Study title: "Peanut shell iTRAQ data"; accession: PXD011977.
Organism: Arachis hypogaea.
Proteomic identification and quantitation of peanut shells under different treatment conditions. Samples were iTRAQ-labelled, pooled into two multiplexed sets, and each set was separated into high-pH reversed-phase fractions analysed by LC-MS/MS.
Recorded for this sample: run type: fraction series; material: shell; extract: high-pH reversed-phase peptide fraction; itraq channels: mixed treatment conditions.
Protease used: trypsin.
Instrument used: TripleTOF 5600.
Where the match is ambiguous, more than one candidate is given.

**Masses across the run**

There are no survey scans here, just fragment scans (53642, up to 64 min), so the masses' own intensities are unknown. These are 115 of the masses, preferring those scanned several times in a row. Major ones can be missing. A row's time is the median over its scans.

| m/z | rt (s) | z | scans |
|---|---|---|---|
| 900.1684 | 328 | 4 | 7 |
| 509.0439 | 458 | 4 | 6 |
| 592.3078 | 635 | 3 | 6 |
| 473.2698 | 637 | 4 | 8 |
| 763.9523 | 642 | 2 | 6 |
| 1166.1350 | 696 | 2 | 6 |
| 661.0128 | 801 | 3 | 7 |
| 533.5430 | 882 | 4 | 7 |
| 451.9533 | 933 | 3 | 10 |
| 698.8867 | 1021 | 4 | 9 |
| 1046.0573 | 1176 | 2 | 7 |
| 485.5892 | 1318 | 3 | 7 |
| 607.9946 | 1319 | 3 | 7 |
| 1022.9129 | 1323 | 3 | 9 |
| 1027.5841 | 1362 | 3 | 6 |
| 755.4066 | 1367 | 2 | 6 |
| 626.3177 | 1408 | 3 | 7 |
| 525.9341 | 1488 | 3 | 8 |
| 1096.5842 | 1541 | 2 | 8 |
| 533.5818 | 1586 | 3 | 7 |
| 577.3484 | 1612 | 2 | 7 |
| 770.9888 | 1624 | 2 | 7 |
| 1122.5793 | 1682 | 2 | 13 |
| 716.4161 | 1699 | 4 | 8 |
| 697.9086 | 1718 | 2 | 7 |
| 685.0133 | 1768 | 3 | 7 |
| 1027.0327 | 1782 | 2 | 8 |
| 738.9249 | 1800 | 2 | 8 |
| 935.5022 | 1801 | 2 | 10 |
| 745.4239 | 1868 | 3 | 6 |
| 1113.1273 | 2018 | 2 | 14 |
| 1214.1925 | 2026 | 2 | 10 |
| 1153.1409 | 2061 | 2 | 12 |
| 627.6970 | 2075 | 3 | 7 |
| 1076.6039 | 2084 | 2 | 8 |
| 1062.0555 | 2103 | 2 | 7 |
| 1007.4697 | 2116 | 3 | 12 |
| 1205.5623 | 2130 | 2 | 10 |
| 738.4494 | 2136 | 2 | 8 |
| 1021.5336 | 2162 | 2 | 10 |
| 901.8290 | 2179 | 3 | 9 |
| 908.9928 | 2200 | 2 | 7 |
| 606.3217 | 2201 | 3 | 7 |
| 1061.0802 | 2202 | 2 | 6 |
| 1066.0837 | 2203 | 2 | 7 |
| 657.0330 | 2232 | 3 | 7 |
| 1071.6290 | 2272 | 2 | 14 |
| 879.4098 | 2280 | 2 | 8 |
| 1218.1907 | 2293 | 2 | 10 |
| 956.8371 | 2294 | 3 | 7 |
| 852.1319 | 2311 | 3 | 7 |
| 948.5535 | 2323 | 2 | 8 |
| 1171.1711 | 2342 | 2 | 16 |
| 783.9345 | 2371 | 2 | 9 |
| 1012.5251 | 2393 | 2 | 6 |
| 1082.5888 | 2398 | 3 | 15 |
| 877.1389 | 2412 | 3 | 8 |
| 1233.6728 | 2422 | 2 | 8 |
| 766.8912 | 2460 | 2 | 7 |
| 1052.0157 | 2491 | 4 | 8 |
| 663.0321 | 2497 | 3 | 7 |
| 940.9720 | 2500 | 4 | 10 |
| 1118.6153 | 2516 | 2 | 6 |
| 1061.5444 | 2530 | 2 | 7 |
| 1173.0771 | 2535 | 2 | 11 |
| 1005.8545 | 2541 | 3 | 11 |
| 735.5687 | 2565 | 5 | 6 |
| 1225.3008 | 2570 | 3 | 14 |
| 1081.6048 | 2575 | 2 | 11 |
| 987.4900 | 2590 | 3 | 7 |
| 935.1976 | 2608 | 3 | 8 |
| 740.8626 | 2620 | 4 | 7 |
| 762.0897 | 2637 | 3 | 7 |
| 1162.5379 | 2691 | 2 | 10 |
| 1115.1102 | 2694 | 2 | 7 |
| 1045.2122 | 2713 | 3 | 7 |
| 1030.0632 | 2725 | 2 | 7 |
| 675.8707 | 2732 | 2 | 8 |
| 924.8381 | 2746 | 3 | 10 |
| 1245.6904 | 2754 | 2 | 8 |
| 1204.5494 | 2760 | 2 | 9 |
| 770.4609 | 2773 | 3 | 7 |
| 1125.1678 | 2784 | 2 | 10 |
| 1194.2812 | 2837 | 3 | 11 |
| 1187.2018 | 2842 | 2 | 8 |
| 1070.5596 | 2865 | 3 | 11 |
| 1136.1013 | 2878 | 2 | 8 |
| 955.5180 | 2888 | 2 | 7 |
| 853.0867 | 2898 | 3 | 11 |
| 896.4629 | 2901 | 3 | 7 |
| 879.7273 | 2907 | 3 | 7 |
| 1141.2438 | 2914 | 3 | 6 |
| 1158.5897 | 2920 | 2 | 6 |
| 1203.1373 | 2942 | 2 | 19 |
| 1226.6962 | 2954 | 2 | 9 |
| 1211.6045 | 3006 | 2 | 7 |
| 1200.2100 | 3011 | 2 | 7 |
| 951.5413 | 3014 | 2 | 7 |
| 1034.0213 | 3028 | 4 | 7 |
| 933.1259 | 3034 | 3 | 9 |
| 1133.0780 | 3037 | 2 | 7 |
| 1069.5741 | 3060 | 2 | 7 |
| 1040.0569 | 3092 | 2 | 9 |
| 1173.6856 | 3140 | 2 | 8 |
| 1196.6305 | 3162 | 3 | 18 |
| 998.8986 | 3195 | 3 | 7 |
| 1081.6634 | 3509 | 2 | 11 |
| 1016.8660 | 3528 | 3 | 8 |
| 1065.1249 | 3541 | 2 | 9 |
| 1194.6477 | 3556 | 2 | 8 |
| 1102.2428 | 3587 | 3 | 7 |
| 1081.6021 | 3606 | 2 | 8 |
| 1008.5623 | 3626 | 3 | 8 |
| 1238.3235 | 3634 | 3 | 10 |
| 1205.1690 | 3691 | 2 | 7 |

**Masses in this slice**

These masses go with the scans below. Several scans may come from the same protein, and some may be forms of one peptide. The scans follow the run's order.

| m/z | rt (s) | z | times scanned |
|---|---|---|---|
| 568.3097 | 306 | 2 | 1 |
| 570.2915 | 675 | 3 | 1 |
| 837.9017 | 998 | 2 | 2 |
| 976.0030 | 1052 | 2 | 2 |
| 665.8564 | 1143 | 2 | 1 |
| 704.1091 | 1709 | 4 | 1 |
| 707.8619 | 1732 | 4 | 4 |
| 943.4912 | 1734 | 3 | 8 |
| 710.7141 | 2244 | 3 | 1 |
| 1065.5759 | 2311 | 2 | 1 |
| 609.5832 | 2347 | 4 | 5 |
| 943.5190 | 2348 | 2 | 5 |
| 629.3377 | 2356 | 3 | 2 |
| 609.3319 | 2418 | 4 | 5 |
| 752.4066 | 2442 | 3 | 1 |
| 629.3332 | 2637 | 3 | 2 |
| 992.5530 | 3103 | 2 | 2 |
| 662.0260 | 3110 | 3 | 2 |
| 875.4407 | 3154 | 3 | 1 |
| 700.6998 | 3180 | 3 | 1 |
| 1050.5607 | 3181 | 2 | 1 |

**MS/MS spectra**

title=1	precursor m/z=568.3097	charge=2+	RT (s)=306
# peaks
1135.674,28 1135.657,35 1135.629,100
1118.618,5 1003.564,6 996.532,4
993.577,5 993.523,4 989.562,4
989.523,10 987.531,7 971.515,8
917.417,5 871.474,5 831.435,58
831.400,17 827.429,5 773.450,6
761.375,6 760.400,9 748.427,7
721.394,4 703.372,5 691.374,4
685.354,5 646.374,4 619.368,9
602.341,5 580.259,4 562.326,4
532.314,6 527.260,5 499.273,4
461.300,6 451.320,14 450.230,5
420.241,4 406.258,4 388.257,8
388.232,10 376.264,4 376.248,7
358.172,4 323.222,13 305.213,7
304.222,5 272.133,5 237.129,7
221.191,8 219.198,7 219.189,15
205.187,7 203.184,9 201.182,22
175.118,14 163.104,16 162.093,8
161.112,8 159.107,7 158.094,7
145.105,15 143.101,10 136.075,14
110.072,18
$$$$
Assignments: 175.118 y1 | 388.232 y4 | 703.372 y7 | 760.400 y8 | 376.248 b1 | 619.368 b4 | 748.427 b5 | 158.094 y1-NH3 | 272.133 y3-NH3 | 685.354 y7-H2O | 1135.629 precursor | 305.213 whole tag
Top hit: (itraq8)-AGSVEVGGR
Confidence in the match: strong, 90%
Protein: G3BP-like protein (Ahy_B09g098279, A0A444XQV4)

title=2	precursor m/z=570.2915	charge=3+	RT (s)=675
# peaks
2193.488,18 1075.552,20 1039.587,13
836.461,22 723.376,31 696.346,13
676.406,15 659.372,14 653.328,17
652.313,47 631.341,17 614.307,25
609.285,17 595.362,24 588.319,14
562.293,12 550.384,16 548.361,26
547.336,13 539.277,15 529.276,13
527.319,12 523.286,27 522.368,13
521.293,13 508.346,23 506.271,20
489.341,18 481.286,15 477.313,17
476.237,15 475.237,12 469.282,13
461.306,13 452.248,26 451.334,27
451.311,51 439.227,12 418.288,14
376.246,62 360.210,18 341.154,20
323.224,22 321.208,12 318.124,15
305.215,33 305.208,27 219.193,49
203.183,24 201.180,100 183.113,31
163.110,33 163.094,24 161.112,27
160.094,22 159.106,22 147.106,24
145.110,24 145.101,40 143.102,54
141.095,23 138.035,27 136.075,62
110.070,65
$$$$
Assignments: 451.311 y1 | 508.346 y2 | 595.362 y3 | 376.246 b1 | 523.286 b2 | 723.376 b4 | 836.461 b5 | 1039.587 y7-H2O | 659.372 b4-CH4SO | 136.075 imm(Y) | 305.215 whole tag
Top hit: (itraq8)-AM(ox)EALYDSGK(itraq8)
Confidence in the match: very strong, 99%
Protein: a variant or close relative of NADP-dependent oxidoreductase domain-containing protein (Ahy_B02g060791, A0A445AJC3)

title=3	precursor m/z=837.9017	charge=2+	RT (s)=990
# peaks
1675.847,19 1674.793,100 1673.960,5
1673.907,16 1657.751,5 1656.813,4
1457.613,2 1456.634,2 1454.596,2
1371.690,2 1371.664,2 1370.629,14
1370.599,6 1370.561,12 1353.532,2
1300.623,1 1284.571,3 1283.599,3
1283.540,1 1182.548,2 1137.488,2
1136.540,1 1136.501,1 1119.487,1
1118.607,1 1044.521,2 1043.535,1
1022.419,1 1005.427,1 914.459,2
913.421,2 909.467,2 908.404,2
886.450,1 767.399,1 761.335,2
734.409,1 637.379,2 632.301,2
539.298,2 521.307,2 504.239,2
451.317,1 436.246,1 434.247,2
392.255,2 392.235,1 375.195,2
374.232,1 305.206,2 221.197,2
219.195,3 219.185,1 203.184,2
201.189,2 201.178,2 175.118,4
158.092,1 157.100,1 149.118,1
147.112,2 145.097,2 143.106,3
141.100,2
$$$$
Assignments: 175.118 y1 | 375.195 y3 | 504.239 y4 | 632.301 y5 | 761.335 y6 | 908.404 y7 | 1136.501 y9 | 1283.540 y10 | 767.399 b4 | 914.459 b5 | 1300.623 b8 | 1371.664 b9 | 158.092 y1-NH3 | 1005.427 y8-NH3 | 1119.487 y9-NH3 | 521.307 b2-H2O | 1283.599 b8-NH3 | 1674.793 precursor
Top hit: (itraq8)-SFNNFEQEAER
Confidence in the match: strong, 90%
Protein: a variant or close relative of Legume lectin domain-containing protein (Ahy_A09g041451, A0A445BCT0)

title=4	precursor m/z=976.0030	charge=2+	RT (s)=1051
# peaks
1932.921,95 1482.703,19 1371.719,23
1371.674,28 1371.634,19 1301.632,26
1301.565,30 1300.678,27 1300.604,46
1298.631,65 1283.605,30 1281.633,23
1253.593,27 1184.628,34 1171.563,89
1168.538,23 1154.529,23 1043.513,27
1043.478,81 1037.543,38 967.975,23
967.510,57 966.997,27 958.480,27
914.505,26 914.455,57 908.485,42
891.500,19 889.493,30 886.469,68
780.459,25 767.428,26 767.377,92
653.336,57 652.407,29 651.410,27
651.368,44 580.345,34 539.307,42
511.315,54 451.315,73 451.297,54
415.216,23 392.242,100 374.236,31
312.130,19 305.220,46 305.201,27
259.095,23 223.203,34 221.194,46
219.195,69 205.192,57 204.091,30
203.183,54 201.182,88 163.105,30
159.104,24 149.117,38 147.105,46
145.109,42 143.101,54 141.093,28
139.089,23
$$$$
Assignments: 451.315 y1 | 651.410 y3 | 908.485 y5 | 1037.543 y6 | 1184.628 y7 | 1298.631 y8 | 392.242 b1 | 539.307 b2 | 914.455 b5 | 1043.513 b6 | 1171.563 b7 | 1300.604 b8 | 1371.634 b9 | 1281.633 y8-NH3 | 1154.529 b7-NH3 | 1283.605 b8-NH3 | 1482.703 b10-H2O | 511.315 a2 | 886.469 a5 | 966.997 precursor-H2O++ | 967.510 precursor-NH3++
Top hit: (itraq8)-SFNNFEQEAEK(itraq8)
Confidence in the match: very strong, 99%
Protein: Legume lectin domain-containing protein (Ahy_A09g041451, A0A445BCT0)

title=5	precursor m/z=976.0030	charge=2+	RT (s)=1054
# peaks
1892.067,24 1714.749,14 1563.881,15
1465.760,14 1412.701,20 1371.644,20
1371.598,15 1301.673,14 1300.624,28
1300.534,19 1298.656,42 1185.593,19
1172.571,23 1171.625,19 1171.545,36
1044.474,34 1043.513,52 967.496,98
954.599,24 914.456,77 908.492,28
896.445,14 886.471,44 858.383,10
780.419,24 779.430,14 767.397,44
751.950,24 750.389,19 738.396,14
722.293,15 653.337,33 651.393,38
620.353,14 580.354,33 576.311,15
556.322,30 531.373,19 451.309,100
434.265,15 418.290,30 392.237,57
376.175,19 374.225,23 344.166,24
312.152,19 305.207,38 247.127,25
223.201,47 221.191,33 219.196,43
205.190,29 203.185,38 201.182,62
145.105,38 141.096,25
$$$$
The same precursor as scan 4 and at about the same time. The peaks in common include scan 4's b5, b6, b7, b8, b9, y1, y5 and y8.
Assignments: 451.309 y1 | 580.354 y2 | 651.393 y3 | 908.492 y5 | 1298.656 y8 | 1412.701 y9 | 392.237 b1 | 767.397 b4 | 914.456 b5 | 1043.513 b6 | 1171.545 b7 | 1300.624 b8 | 1371.644 b9 | 896.445 b5-H2O | 886.471 a5 | 967.496 precursor-NH3++
Top hit: (itraq8)-SFNNFEQEAEK(itraq8)
Confidence in the match: very strong, 99%
Protein: Legume lectin domain-containing protein (Ahy_A09g041451, A0A445BCT0)

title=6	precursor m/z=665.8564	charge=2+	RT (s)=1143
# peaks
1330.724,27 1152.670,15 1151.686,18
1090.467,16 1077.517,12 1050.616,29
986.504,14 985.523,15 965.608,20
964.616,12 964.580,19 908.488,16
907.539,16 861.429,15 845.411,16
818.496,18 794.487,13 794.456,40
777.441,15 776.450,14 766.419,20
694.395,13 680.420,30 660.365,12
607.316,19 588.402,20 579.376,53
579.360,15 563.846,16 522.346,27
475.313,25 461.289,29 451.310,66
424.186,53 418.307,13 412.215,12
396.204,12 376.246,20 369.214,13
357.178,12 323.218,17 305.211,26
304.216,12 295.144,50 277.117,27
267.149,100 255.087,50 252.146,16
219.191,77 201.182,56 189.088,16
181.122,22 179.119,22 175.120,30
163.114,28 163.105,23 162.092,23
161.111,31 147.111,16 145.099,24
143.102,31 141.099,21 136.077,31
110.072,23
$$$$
Assignments: 451.310 y1 | 522.346 y2 | 579.376 y3 | 680.420 y4 | 794.456 y5 | 907.539 y6 | 295.144 b2 | 424.186 b3 | 776.450 y5-H2O | 777.441 y5-NH3 | 267.149 a2 | 1330.724 precursor | 305.211 whole tag
Top hit: FFELNTGAK(itraq8)
Confidence in the match: very strong, 99%
Protein: NADP-dependent oxidoreductase domain-containing protein (Ahy_B02g060791, A0A445AJC3)

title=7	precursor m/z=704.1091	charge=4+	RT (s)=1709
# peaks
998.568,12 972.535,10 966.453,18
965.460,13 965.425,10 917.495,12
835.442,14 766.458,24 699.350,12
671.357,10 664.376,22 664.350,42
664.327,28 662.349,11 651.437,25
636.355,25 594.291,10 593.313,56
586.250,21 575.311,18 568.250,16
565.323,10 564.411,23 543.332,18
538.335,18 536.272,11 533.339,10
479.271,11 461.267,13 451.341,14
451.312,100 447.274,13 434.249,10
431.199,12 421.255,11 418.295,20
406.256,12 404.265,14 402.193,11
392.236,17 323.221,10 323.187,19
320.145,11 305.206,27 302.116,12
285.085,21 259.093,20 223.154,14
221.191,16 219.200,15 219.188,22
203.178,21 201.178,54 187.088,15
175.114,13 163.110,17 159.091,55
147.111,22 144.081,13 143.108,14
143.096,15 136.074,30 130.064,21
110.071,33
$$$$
Assignments: 451.312 y1 | 564.411 y2 | 651.437 y3 | 766.458 y4 | 392.236 b1 | 479.271 b2 | 593.313 b3 | 664.350 b4 | 965.460 b6 | 461.267 b2-H2O | 575.311 b3-H2O | 966.453 b15-NH3++ | 565.323 a3 | 636.355 a4 | 421.255 internal HIGI | 110.071 imm(H) | 136.074 imm(Y) | 159.091 imm(W)
Top hit: (itraq8)-SSNAWDPSYTHIGIDVN(deam)SIK(itraq8)
Confidence in the match: strong, 85%
Competing matches: none of these (very weak, 15%)
Protein: a variant or close relative of Legume lectin domain-containing protein (Ahy_A09g041451, A0A445BCT0)

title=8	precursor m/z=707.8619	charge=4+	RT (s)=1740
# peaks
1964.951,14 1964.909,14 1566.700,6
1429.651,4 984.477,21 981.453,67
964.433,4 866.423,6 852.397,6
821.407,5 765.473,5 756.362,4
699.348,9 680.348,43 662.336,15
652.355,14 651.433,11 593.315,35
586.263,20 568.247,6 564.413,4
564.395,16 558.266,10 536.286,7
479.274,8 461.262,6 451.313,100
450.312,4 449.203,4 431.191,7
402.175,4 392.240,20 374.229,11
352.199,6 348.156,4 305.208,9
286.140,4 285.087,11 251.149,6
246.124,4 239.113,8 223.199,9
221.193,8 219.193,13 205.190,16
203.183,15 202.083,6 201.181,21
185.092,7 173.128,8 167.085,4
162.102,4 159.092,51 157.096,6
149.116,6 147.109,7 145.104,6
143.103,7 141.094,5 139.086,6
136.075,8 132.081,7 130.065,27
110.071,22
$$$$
Assignments: 451.313 y1 | 564.395 y2 | 651.433 y3 | 765.473 y4 | 392.240 b1 | 479.274 b2 | 593.315 b3 | 680.348 b4 | 866.423 b5 | 981.453 b6 | 1429.651 b10 | 1566.700 b11 | 1964.909 b15 | 374.229 y4-H2O++ | 461.262 b2-H2O | 662.336 b4-H2O | 964.433 b6-NH3 | 652.355 a4 | 157.096 internal PS-CO | 185.092 internal PS | 239.113 internal TH | 251.149 internal HI | 402.175 internal YTH | 449.203 internal PSYT | 110.071 imm(H) | 136.075 imm(Y) | 159.092 imm(W) | 305.208 whole tag
Top hit: (itraq8)-SSNSWDPSYTHIGIDVNSIK(itraq8)
Confidence in the match: very strong, 99%
Protein: Legume lectin domain-containing protein (Ahy_A09g041451, A0A445BCT0)

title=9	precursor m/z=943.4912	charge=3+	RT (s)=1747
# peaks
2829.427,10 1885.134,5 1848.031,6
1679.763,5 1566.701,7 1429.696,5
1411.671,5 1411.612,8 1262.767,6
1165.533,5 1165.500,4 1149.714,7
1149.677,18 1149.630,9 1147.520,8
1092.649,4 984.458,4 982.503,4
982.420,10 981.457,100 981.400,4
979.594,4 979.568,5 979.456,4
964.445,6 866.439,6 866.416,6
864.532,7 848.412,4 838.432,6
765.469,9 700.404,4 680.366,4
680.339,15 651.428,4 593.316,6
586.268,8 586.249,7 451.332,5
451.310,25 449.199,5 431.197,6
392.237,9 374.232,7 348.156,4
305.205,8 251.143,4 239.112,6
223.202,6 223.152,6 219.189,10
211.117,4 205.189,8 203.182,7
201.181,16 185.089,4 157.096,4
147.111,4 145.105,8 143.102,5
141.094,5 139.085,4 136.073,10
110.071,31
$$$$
Same neutral mass as scan 8, at another charge and at about the same time. Recurring here: that scan's b3, b4, b5, b6, b11, y1, y3 and y4.
Assignments: 451.310 y1 | 651.428 y3 | 765.469 y4 | 864.532 y5 | 979.568 y6 | 1092.649 y7 | 1149.677 y8 | 1262.767 y9 | 700.404 y10++ | 1848.031 y14 | 392.237 b1 | 593.316 b3 | 680.339 b4 | 866.439 b5 | 981.457 b6 | 1165.533 b8 | 1566.701 b11 | 1679.763 b12 | 374.232 y4-H2O++ | 848.412 b5-H2O | 964.445 b6-NH3 | 1147.520 b8-H2O | 1411.612 b10-H2O | 838.432 a5 | 157.096 internal PS-CO | 185.089 internal PS | 211.117 internal TH-CO | 239.112 internal TH | 449.199 internal PSYT | 110.071 imm(H) | 136.073 imm(Y)
Top hit: (itraq8)-SSNSWDPSYTHIGIDVNSIK(itraq8)
Confidence in the match: very strong, 99%
Protein: Legume lectin domain-containing protein (Ahy_A09g041451, A0A445BCT0)

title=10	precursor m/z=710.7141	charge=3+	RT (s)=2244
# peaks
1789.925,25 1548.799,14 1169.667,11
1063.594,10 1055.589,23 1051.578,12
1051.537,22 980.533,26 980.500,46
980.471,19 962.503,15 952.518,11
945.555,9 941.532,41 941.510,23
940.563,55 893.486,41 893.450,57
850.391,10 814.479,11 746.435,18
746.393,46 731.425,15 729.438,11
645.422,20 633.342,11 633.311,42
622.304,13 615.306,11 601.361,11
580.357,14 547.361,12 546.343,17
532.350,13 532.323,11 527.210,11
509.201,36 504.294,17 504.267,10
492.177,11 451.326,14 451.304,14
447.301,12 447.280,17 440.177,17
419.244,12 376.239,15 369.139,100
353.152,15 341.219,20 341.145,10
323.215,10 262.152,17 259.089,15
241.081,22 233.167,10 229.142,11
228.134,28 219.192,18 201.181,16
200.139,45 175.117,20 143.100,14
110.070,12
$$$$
Assignments: 175.117 y1 | 940.563 y8 | 1055.589 y9 | 746.393 y13++ | 1548.799 y14 | 1789.925 y16 | 228.134 b2 | 341.219 b3 | 962.503 b9 | 200.139 a2 | 110.070 imm(H)
Top hit: NLILQGDAHIDPNVLQLTR
Confidence in the match: weak, 60%
Competing matches: none of these (weak, 40%)
Protein: Legume lectin domain-containing protein (Ahy_A09g041451, A0A445BCT0), if the peptide is right

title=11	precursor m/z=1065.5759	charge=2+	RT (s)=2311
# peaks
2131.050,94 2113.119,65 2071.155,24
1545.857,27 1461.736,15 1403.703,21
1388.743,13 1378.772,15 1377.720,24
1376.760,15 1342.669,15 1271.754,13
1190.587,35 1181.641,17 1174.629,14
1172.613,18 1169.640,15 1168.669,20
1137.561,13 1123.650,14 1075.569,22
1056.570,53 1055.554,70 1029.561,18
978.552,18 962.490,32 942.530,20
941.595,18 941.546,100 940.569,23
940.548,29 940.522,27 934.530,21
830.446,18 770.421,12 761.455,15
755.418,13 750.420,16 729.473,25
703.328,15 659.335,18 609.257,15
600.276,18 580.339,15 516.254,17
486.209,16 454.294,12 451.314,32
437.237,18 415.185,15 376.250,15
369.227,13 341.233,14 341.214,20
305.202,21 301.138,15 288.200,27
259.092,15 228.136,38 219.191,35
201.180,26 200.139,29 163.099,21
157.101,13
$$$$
Assignments: 729.473 y6 | 940.548 y8 | 1055.554 y9 | 1168.669 y10 | 1376.760 y12 | 228.136 b2 | 341.214 b3 | 454.294 b4 | 962.490 b9 | 1075.569 b10 | 1190.587 b11 | 1172.613 b11-H2O | 200.139 a2 | 1056.570 precursor-H2O++
Top hit: NLILQGDAHIDPNVLQLTR
Confidence in the match: weak, 55%
Competing matches: none of these (weak, 45%)
Protein: Legume lectin domain-containing protein (Ahy_A09g041451, A0A445BCT0), if the peptide is right

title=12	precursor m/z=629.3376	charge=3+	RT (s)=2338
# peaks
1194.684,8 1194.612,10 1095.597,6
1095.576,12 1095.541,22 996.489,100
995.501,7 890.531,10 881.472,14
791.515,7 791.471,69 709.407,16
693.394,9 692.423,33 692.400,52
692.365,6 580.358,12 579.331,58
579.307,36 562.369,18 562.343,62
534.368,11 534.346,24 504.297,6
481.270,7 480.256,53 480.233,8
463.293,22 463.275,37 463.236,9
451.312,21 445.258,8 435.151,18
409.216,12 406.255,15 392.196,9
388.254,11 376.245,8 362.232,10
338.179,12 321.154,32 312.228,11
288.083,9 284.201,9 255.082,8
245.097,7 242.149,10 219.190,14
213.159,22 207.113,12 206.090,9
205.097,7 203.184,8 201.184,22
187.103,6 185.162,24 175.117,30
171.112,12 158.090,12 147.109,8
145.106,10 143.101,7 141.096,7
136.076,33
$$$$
Assignments: 175.117 y1 | 338.179 y2 | 409.216 y3 | 480.256 y4 | 579.331 y5 | 692.400 y6 | 791.471 y7 | 890.531 y8 | 406.255 b1 | 463.275 b2 | 562.343 b3 | 709.407 b4 | 881.472 b6 | 996.489 b7 | 1095.576 b8 | 1194.612 b9 | 158.090 y1-NH3 | 321.154 y2-NH3 | 392.196 y3-NH3 | 463.236 y4-NH3 | 445.258 b2-H2O | 534.346 a3 | 171.112 internal VA | 185.162 internal VI-CO | 205.097 internal FG | 213.159 internal VI | 242.149 internal VAA | 312.228 internal VVI | 136.076 imm(Y)
Top hit: (itraq8)-TGVFGDDVVIVAAYR
Confidence in the match: very strong, 99%
Protein: acetyl-CoA C-acyltransferase (PKT, A0A0R4UXQ1)

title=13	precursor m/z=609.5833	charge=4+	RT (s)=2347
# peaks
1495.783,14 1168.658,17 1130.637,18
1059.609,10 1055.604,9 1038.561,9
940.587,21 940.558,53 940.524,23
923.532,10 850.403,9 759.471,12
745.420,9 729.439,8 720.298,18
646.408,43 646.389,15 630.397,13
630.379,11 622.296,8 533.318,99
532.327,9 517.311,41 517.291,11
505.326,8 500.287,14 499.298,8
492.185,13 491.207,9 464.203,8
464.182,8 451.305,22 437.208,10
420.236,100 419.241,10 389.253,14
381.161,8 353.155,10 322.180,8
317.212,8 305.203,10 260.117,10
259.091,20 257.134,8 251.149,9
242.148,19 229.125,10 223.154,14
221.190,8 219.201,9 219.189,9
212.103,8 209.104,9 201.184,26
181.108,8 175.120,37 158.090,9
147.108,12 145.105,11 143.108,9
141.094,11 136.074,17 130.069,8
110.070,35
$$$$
Assignments: 175.120 y1 | 389.253 y3 | 517.311 y4 | 630.397 y5 | 940.558 y8 | 1055.604 y9 | 1168.658 y10 | 420.236 b1 | 533.318 b2 | 646.408 b3 | 1059.609 b7 | 1130.637 b8 | 1495.783 b11 | 158.090 y1-NH3 | 499.298 y4-H2O | 500.287 y4-NH3 | 923.532 y8-NH3 | 1038.561 y9-NH3 | 505.326 a2 | 181.108 internal AH-CO | 209.104 internal AH | 212.103 internal PN | 223.154 internal HI-CO | 251.149 internal HI | 110.070 imm(H)
Top hit: (itraq8)-N(deam)LILQGDAHIDPNVLQLTR
Confidence in the match: very strong, 99%
Protein: Legume lectin domain-containing protein (Ahy_A09g041451, A0A445BCT0)

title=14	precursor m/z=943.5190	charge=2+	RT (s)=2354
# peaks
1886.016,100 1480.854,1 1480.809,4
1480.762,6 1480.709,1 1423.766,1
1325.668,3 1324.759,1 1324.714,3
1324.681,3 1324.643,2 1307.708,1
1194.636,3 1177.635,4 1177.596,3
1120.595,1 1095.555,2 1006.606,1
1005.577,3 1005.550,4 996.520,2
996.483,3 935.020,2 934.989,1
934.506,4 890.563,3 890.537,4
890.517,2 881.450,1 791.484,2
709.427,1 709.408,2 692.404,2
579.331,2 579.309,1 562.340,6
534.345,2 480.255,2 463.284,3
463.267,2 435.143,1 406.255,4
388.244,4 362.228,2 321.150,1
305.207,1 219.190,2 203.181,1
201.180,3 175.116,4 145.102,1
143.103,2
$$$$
The same neutral mass as scan 12, at another charge and at about the same time. Recurring here: that scan's b8, b9, y1, y4, y5, y6, y7 and y8.
Assignments: 175.116 y1 | 480.255 y4 | 579.331 y5 | 692.404 y6 | 791.484 y7 | 890.537 y8 | 1005.577 y9 | 1120.595 y10 | 1177.635 y11 | 1324.681 y12 | 1423.766 y13 | 1480.762 y14 | 406.255 b1 | 463.284 b2 | 562.340 b3 | 709.427 b4 | 881.450 b6 | 996.483 b7 | 1095.555 b8 | 1194.636 b9 | 1307.708 b10 | 321.150 y2-NH3 | 534.345 a3 | 934.506 precursor-H2O++ | 935.020 precursor-NH3++ | 1886.016 precursor
Top hit: (itraq8)-TGVFGDDVVIVAAYR
Confidence in the match: very strong, 99%
Protein: acetyl-CoA C-acyltransferase (PKT, A0A0R4UXQ1)

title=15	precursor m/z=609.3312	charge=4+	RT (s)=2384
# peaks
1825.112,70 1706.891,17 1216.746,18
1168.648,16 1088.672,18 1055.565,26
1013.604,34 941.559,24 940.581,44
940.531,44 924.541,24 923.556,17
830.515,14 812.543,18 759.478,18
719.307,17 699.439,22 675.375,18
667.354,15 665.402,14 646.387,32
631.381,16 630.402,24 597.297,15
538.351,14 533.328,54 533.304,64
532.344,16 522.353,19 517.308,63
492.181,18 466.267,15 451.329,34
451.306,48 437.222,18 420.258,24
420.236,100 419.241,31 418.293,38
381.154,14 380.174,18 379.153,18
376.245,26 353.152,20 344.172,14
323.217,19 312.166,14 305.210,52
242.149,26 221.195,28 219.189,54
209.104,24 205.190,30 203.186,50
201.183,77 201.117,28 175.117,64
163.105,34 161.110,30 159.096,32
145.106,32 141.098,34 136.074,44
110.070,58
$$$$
Against scan 13, this peptide measures about 1.01 Da lighter. Shared peaks include scan 13's y1, y4, y5 and y10.
Assignments: 175.117 y1 | 517.308 y4 | 630.402 y5 | 1055.565 y9 | 1168.648 y10 | 532.344 b2 | 110.070 imm(H) | 305.210 whole tag
Top hit: (itraq8)-NLILQGDAHIDPNVLQLTR
Confidence in the match: strong, 90%
Protein: Legume lectin domain-containing protein (Ahy_A09g041451, A0A445BCT0)

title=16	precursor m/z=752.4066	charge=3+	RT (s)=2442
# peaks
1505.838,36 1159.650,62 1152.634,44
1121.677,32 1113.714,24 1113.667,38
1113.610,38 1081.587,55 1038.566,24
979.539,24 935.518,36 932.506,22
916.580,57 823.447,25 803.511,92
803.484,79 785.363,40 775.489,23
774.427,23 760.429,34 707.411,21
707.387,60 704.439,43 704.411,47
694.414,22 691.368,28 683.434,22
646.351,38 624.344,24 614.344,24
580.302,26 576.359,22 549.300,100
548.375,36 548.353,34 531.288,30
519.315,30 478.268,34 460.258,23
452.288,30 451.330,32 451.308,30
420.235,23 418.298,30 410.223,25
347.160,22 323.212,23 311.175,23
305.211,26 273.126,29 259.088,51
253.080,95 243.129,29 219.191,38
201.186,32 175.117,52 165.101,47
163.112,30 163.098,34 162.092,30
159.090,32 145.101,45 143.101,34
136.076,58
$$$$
Assignments: 175.117 y1 | 785.363 y7 | 691.368 b3 | 410.223 b4++ | 932.506 b5 | 1159.650 b7 | 979.539 y9-H2O | 774.427 y14-NH3++ | 548.353 a2 | 136.076 imm(Y) | 305.211 whole tag
Top hit: (itraq8)-RDDQILNVLVTYTASSR
Confidence in the match: strong, 90%
Protein: Legume lectin domain-containing protein (Ahy_A09g041451, A0A445BCT0)

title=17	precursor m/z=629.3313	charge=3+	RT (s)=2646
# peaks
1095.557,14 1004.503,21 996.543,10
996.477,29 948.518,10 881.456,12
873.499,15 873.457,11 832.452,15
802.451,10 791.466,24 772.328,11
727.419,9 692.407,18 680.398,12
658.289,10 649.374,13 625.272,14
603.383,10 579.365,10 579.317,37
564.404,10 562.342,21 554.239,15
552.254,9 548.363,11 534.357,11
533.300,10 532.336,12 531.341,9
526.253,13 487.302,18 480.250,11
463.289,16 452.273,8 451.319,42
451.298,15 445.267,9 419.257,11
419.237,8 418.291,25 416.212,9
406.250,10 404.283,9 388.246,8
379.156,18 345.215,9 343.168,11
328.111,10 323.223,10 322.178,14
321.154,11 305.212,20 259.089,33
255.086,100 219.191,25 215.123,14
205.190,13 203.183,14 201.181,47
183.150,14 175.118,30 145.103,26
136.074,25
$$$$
The same precursor as scan 12, but 5 min later. The peaks in common include scan 12's b3, b6, b7, b8, y1, y4, y6 and y7.
Assignments: 175.118 y1 | 480.250 y4 | 579.317 y5 | 692.407 y6 | 791.466 y7 | 406.250 b1 | 562.342 b3 | 881.456 b6 | 996.477 b7 | 1095.557 b8 | 321.154 y2-NH3 | 873.499 y8-NH3 | 445.267 b2-H2O | 534.357 a3 | 136.074 imm(Y)
Top hit: (itraq8)-TGVFGDDVVIVAAYR
Confidence in the match: very strong, 99%
Protein: acetyl-CoA C-acyltransferase (PKT, A0A0R4UXQ1)

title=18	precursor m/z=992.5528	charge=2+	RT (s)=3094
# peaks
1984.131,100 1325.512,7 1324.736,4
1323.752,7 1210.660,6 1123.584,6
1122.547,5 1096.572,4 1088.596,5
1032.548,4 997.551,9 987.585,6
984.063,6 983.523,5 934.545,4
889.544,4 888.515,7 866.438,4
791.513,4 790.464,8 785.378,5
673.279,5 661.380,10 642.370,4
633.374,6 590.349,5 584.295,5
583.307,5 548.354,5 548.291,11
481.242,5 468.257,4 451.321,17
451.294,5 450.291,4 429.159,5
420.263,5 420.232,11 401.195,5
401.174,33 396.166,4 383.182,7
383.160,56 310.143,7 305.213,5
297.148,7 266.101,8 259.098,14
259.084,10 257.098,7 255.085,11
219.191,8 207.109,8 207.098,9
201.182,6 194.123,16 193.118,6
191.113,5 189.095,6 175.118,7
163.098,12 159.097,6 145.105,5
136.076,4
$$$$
Assignments: 175.118 y1 | 785.378 y7 | 997.551 y9 | 1210.660 y11 | 1323.752 y12 | 420.232 b1 | 548.291 b2 | 661.380 b3 | 888.515 b5 | 987.585 b6 | 866.438 y8-H2O | 136.076 imm(Y) | 305.213 whole tag
Top hit: (itraq8)-DQILNVLVTYTASSR
Confidence in the match: moderate, 80%
Competing matches: none of these (very weak, 20%)
Protein: Legume lectin domain-containing protein (Ahy_A09g041451, A0A445BCT0), if the peptide is right

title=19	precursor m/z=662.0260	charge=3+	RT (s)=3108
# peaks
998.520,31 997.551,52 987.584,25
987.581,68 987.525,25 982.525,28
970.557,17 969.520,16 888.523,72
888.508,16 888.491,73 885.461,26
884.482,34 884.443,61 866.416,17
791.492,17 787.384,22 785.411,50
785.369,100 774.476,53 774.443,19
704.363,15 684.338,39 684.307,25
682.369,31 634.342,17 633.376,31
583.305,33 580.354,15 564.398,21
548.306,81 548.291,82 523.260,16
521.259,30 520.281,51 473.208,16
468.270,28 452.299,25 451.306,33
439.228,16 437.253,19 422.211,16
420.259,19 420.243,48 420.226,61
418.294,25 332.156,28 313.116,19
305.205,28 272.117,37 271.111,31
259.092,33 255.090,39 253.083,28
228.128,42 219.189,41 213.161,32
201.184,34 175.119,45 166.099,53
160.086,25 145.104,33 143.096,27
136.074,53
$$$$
Compared with scan 16, this peptide measures about 271.14 Da lighter. Shared peaks include that scan's y1 and y7. Shifted by that mass: that scan's b7 to 888.508 (b5 here).
Assignments: 175.119 y1 | 420.226 y4 | 521.259 y5 | 684.338 y6 | 785.369 y7 | 884.443 y8 | 997.551 y9 | 420.243 b1 | 548.291 b2 | 774.476 b4 | 888.508 b5 | 987.581 b6 | 332.156 y3-NH3 | 970.557 b6-NH3 | 633.376 a3 | 136.074 imm(Y)
Top hit: (itraq8)-DQILNVLVTYTASSR
Confidence in the match: very strong, 99%
Protein: Legume lectin domain-containing protein (Ahy_A09g041451, A0A445BCT0)

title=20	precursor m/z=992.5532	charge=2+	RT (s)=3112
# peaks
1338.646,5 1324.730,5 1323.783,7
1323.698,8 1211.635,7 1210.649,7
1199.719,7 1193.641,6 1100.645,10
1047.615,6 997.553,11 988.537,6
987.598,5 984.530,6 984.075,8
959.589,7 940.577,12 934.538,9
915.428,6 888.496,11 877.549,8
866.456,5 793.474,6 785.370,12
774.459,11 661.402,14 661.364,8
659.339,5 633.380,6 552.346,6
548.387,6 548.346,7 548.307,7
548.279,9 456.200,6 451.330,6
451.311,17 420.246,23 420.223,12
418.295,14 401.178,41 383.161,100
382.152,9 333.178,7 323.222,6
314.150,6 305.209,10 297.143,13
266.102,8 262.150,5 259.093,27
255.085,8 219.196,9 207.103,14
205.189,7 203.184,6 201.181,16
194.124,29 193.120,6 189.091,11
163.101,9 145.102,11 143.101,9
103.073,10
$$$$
The same neutral mass as scan 19, in a different charge state and at about the same time. Shared peaks include that scan's b1, b4, b5, y4 and y7.
Assignments: 262.150 y2 | 420.223 y4 | 785.370 y7 | 1210.649 y11 | 1323.698 y12 | 420.246 b1 | 548.307 b2 | 774.459 b4 | 888.496 b5 | 1100.645 b7 | 1199.719 b8 | 633.380 a3 | 305.209 whole tag
Top hit: (itraq8)-DQILNVLVTYTASSR
Confidence in the match: very strong, 99%
Protein: Legume lectin domain-containing protein (Ahy_A09g041451, A0A445BCT0)

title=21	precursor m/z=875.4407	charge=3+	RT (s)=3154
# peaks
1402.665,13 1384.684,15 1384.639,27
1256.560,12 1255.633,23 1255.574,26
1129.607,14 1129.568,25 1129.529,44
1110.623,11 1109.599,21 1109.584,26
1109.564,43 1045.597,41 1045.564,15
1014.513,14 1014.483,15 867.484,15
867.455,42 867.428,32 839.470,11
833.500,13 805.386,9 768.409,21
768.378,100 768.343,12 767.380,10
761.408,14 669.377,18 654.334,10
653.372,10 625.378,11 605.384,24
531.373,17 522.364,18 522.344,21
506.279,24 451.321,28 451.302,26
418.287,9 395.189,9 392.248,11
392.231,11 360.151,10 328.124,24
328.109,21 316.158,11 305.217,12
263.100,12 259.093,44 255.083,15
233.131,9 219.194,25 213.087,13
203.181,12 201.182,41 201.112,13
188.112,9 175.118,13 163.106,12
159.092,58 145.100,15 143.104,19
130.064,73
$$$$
Assignments: 451.321 y1 | 522.364 y2 | 669.377 y3 | 1109.584 y7 | 392.248 b1 | 506.279 b2 | 768.378 b4 | 867.455 b5 | 1014.513 b6 | 1129.529 b7 | 1402.665 b9 | 833.500 y5-CH4SO | 1384.639 b9-H2O | 159.092 imm(W)
Top hit: (itraq8)-SNFDVFDWSIPDDLM(ox)AK(itraq8)
Confidence in the match: very strong, 99%
Protein: NADP-dependent oxidoreductase domain-containing protein (Ahy_B02g060791, A0A445AJC3)

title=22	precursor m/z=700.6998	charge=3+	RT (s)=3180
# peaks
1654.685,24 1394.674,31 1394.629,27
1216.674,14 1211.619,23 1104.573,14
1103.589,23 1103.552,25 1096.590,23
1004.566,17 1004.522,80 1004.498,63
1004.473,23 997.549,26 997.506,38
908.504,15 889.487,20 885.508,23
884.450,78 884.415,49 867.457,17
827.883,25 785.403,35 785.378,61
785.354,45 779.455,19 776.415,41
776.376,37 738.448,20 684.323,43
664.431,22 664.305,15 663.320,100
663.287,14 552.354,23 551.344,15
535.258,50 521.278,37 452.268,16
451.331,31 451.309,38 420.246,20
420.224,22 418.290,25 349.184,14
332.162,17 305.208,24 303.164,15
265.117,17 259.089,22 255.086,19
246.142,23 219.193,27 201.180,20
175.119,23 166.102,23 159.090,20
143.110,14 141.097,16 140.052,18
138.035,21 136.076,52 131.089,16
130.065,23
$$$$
Against scan 20, the neutral mass is about 115.99 Da heavier. Shared peaks include scan 20's b1, y4 and y7.
Assignments: 175.119 y1 | 349.184 y3 | 420.224 y4 | 521.278 y5 | 684.323 y6 | 785.378 y7 | 884.450 y8 | 997.549 y9 | 1096.590 y10 | 1211.619 y11 | 420.246 b1 | 535.258 b2 | 663.320 b3 | 776.415 b4 | 889.487 b5 | 1004.522 b6 | 1103.589 b7 | 1216.674 b8 | 332.162 y3-NH3 | 265.117 internal TY | 136.076 imm(Y)
Top hit: (itraq8)-DDQILN(deam)VLVTYTASSR
Confidence in the match: very strong, 99%
Protein: Legume lectin domain-containing protein (Ahy_A09g041451, A0A445BCT0)

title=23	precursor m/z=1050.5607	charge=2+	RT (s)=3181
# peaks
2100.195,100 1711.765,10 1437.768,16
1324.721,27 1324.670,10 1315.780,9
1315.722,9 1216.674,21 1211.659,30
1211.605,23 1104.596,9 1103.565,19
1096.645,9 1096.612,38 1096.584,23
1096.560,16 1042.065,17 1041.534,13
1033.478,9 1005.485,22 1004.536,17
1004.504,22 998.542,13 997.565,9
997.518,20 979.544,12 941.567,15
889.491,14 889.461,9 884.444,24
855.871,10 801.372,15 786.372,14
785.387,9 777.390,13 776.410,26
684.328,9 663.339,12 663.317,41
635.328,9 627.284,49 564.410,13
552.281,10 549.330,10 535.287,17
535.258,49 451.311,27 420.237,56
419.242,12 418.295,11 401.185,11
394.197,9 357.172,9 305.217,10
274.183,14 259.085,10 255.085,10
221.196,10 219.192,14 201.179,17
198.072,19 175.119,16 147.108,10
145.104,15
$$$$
The same neutral mass as scan 22, in a different charge state and at about the same time. The peaks in common include scan 22's b6, b8, y1, y6, y7, y8, y10 and y11.
Assignments: 175.119 y1 | 684.328 y6 | 785.387 y7 | 884.444 y8 | 997.518 y9 | 1096.612 y10 | 1211.605 y11 | 1324.721 y12 | 1437.768 y13 | 420.237 b1 | 535.258 b2 | 663.317 b3 | 776.410 b4 | 889.491 b5 | 1004.536 b6 | 1216.674 b8 | 1315.722 b9 | 635.328 a3 | 1042.065 precursor-NH3++ | 357.172 internal DQI
Top hit: (itraq8)-DDQILN(deam)VLVTYTASSR
Confidence in the match: very strong, 99%
Protein: Legume lectin domain-containing protein (Ahy_A09g041451, A0A445BCT0)

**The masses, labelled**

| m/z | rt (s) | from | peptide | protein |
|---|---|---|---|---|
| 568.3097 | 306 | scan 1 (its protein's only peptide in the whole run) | (itraq8)-AGSVEVGGR | G3BP-like protein (A0A444XQV4) (rests on one peptide) |
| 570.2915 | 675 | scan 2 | (itraq8)-AM(ox)EALYDSGK(itraq8) | a variant or close relative of NADP-dependent oxidoreductase domain-containing protein (A0A445AJC3) |
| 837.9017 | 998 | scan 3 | (itraq8)-SFNNFEQEAER | a variant or close relative of Legume lectin domain-containing protein (A0A445BCT0) |
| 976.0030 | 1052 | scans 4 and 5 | (itraq8)-SFNNFEQEAEK(itraq8) | Legume lectin domain-containing protein (A0A445BCT0) |
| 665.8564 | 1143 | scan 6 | FFELNTGAK(itraq8) | NADP-dependent oxidoreductase domain-containing protein (A0A445AJC3) |
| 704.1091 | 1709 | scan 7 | (itraq8)-SSNAWDPSYTHIGIDVN(deam)SIK(itraq8) | a variant or close relative of Legume lectin domain-containing protein (A0A445BCT0) |
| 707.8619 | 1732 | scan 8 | (itraq8)-SSNSWDPSYTHIGIDVNSIK(itraq8) | Legume lectin domain-containing protein (A0A445BCT0) |
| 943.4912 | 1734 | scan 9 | (itraq8)-SSNSWDPSYTHIGIDVNSIK(itraq8) | Legume lectin domain-containing protein (A0A445BCT0) |
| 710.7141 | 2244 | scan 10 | NLILQGDAHIDPNVLQLTR (uncertain) | Legume lectin domain-containing protein (A0A445BCT0), if the peptide is right |
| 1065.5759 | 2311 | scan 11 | NLILQGDAHIDPNVLQLTR (uncertain) | Legume lectin domain-containing protein (A0A445BCT0), if the peptide is right |
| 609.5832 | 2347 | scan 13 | (itraq8)-N(deam)LILQGDAHIDPNVLQLTR | Legume lectin domain-containing protein (A0A445BCT0) |
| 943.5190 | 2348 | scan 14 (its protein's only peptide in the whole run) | (itraq8)-TGVFGDDVVIVAAYR | PKT (rests on one peptide) |
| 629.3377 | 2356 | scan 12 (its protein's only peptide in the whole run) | (itraq8)-TGVFGDDVVIVAAYR | PKT (rests on one peptide) |
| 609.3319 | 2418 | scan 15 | (itraq8)-NLILQGDAHIDPNVLQLTR | Legume lectin domain-containing protein (A0A445BCT0) |
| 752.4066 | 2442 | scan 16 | (itraq8)-RDDQILNVLVTYTASSR | Legume lectin domain-containing protein (A0A445BCT0) |
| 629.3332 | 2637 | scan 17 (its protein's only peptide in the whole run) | (itraq8)-TGVFGDDVVIVAAYR | PKT (rests on one peptide) |
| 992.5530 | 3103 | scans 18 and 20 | (itraq8)-DQILNVLVTYTASSR | Legume lectin domain-containing protein (A0A445BCT0) |
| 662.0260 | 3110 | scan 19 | (itraq8)-DQILNVLVTYTASSR | Legume lectin domain-containing protein (A0A445BCT0) |
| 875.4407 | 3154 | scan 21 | (itraq8)-SNFDVFDWSIPDDLM(ox)AK(itraq8) | NADP-dependent oxidoreductase domain-containing protein (A0A445AJC3) |
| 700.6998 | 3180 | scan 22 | (itraq8)-DDQILN(deam)VLVTYTASSR | Legume lectin domain-containing protein (A0A445BCT0) |
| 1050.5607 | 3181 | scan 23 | (itraq8)-DDQILN(deam)VLVTYTASSR | Legume lectin domain-containing protein (A0A445BCT0) |

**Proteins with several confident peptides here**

- Scans 2, 6 and 21: 3 peptides of NADP-dependent oxidoreductase domain-containing protein (Ahy_B02g060791, A0A445AJC3) or of its close relatives.
- Scans 3, 4, 5, 7, 8, 9, 13, 15, 16, 19, 20, 22 and 23: 8 peptides of Legume lectin domain-containing protein (Ahy_A09g041451, A0A445BCT0) or of its close relatives. Scans 10, 11 and 18 may belong here too.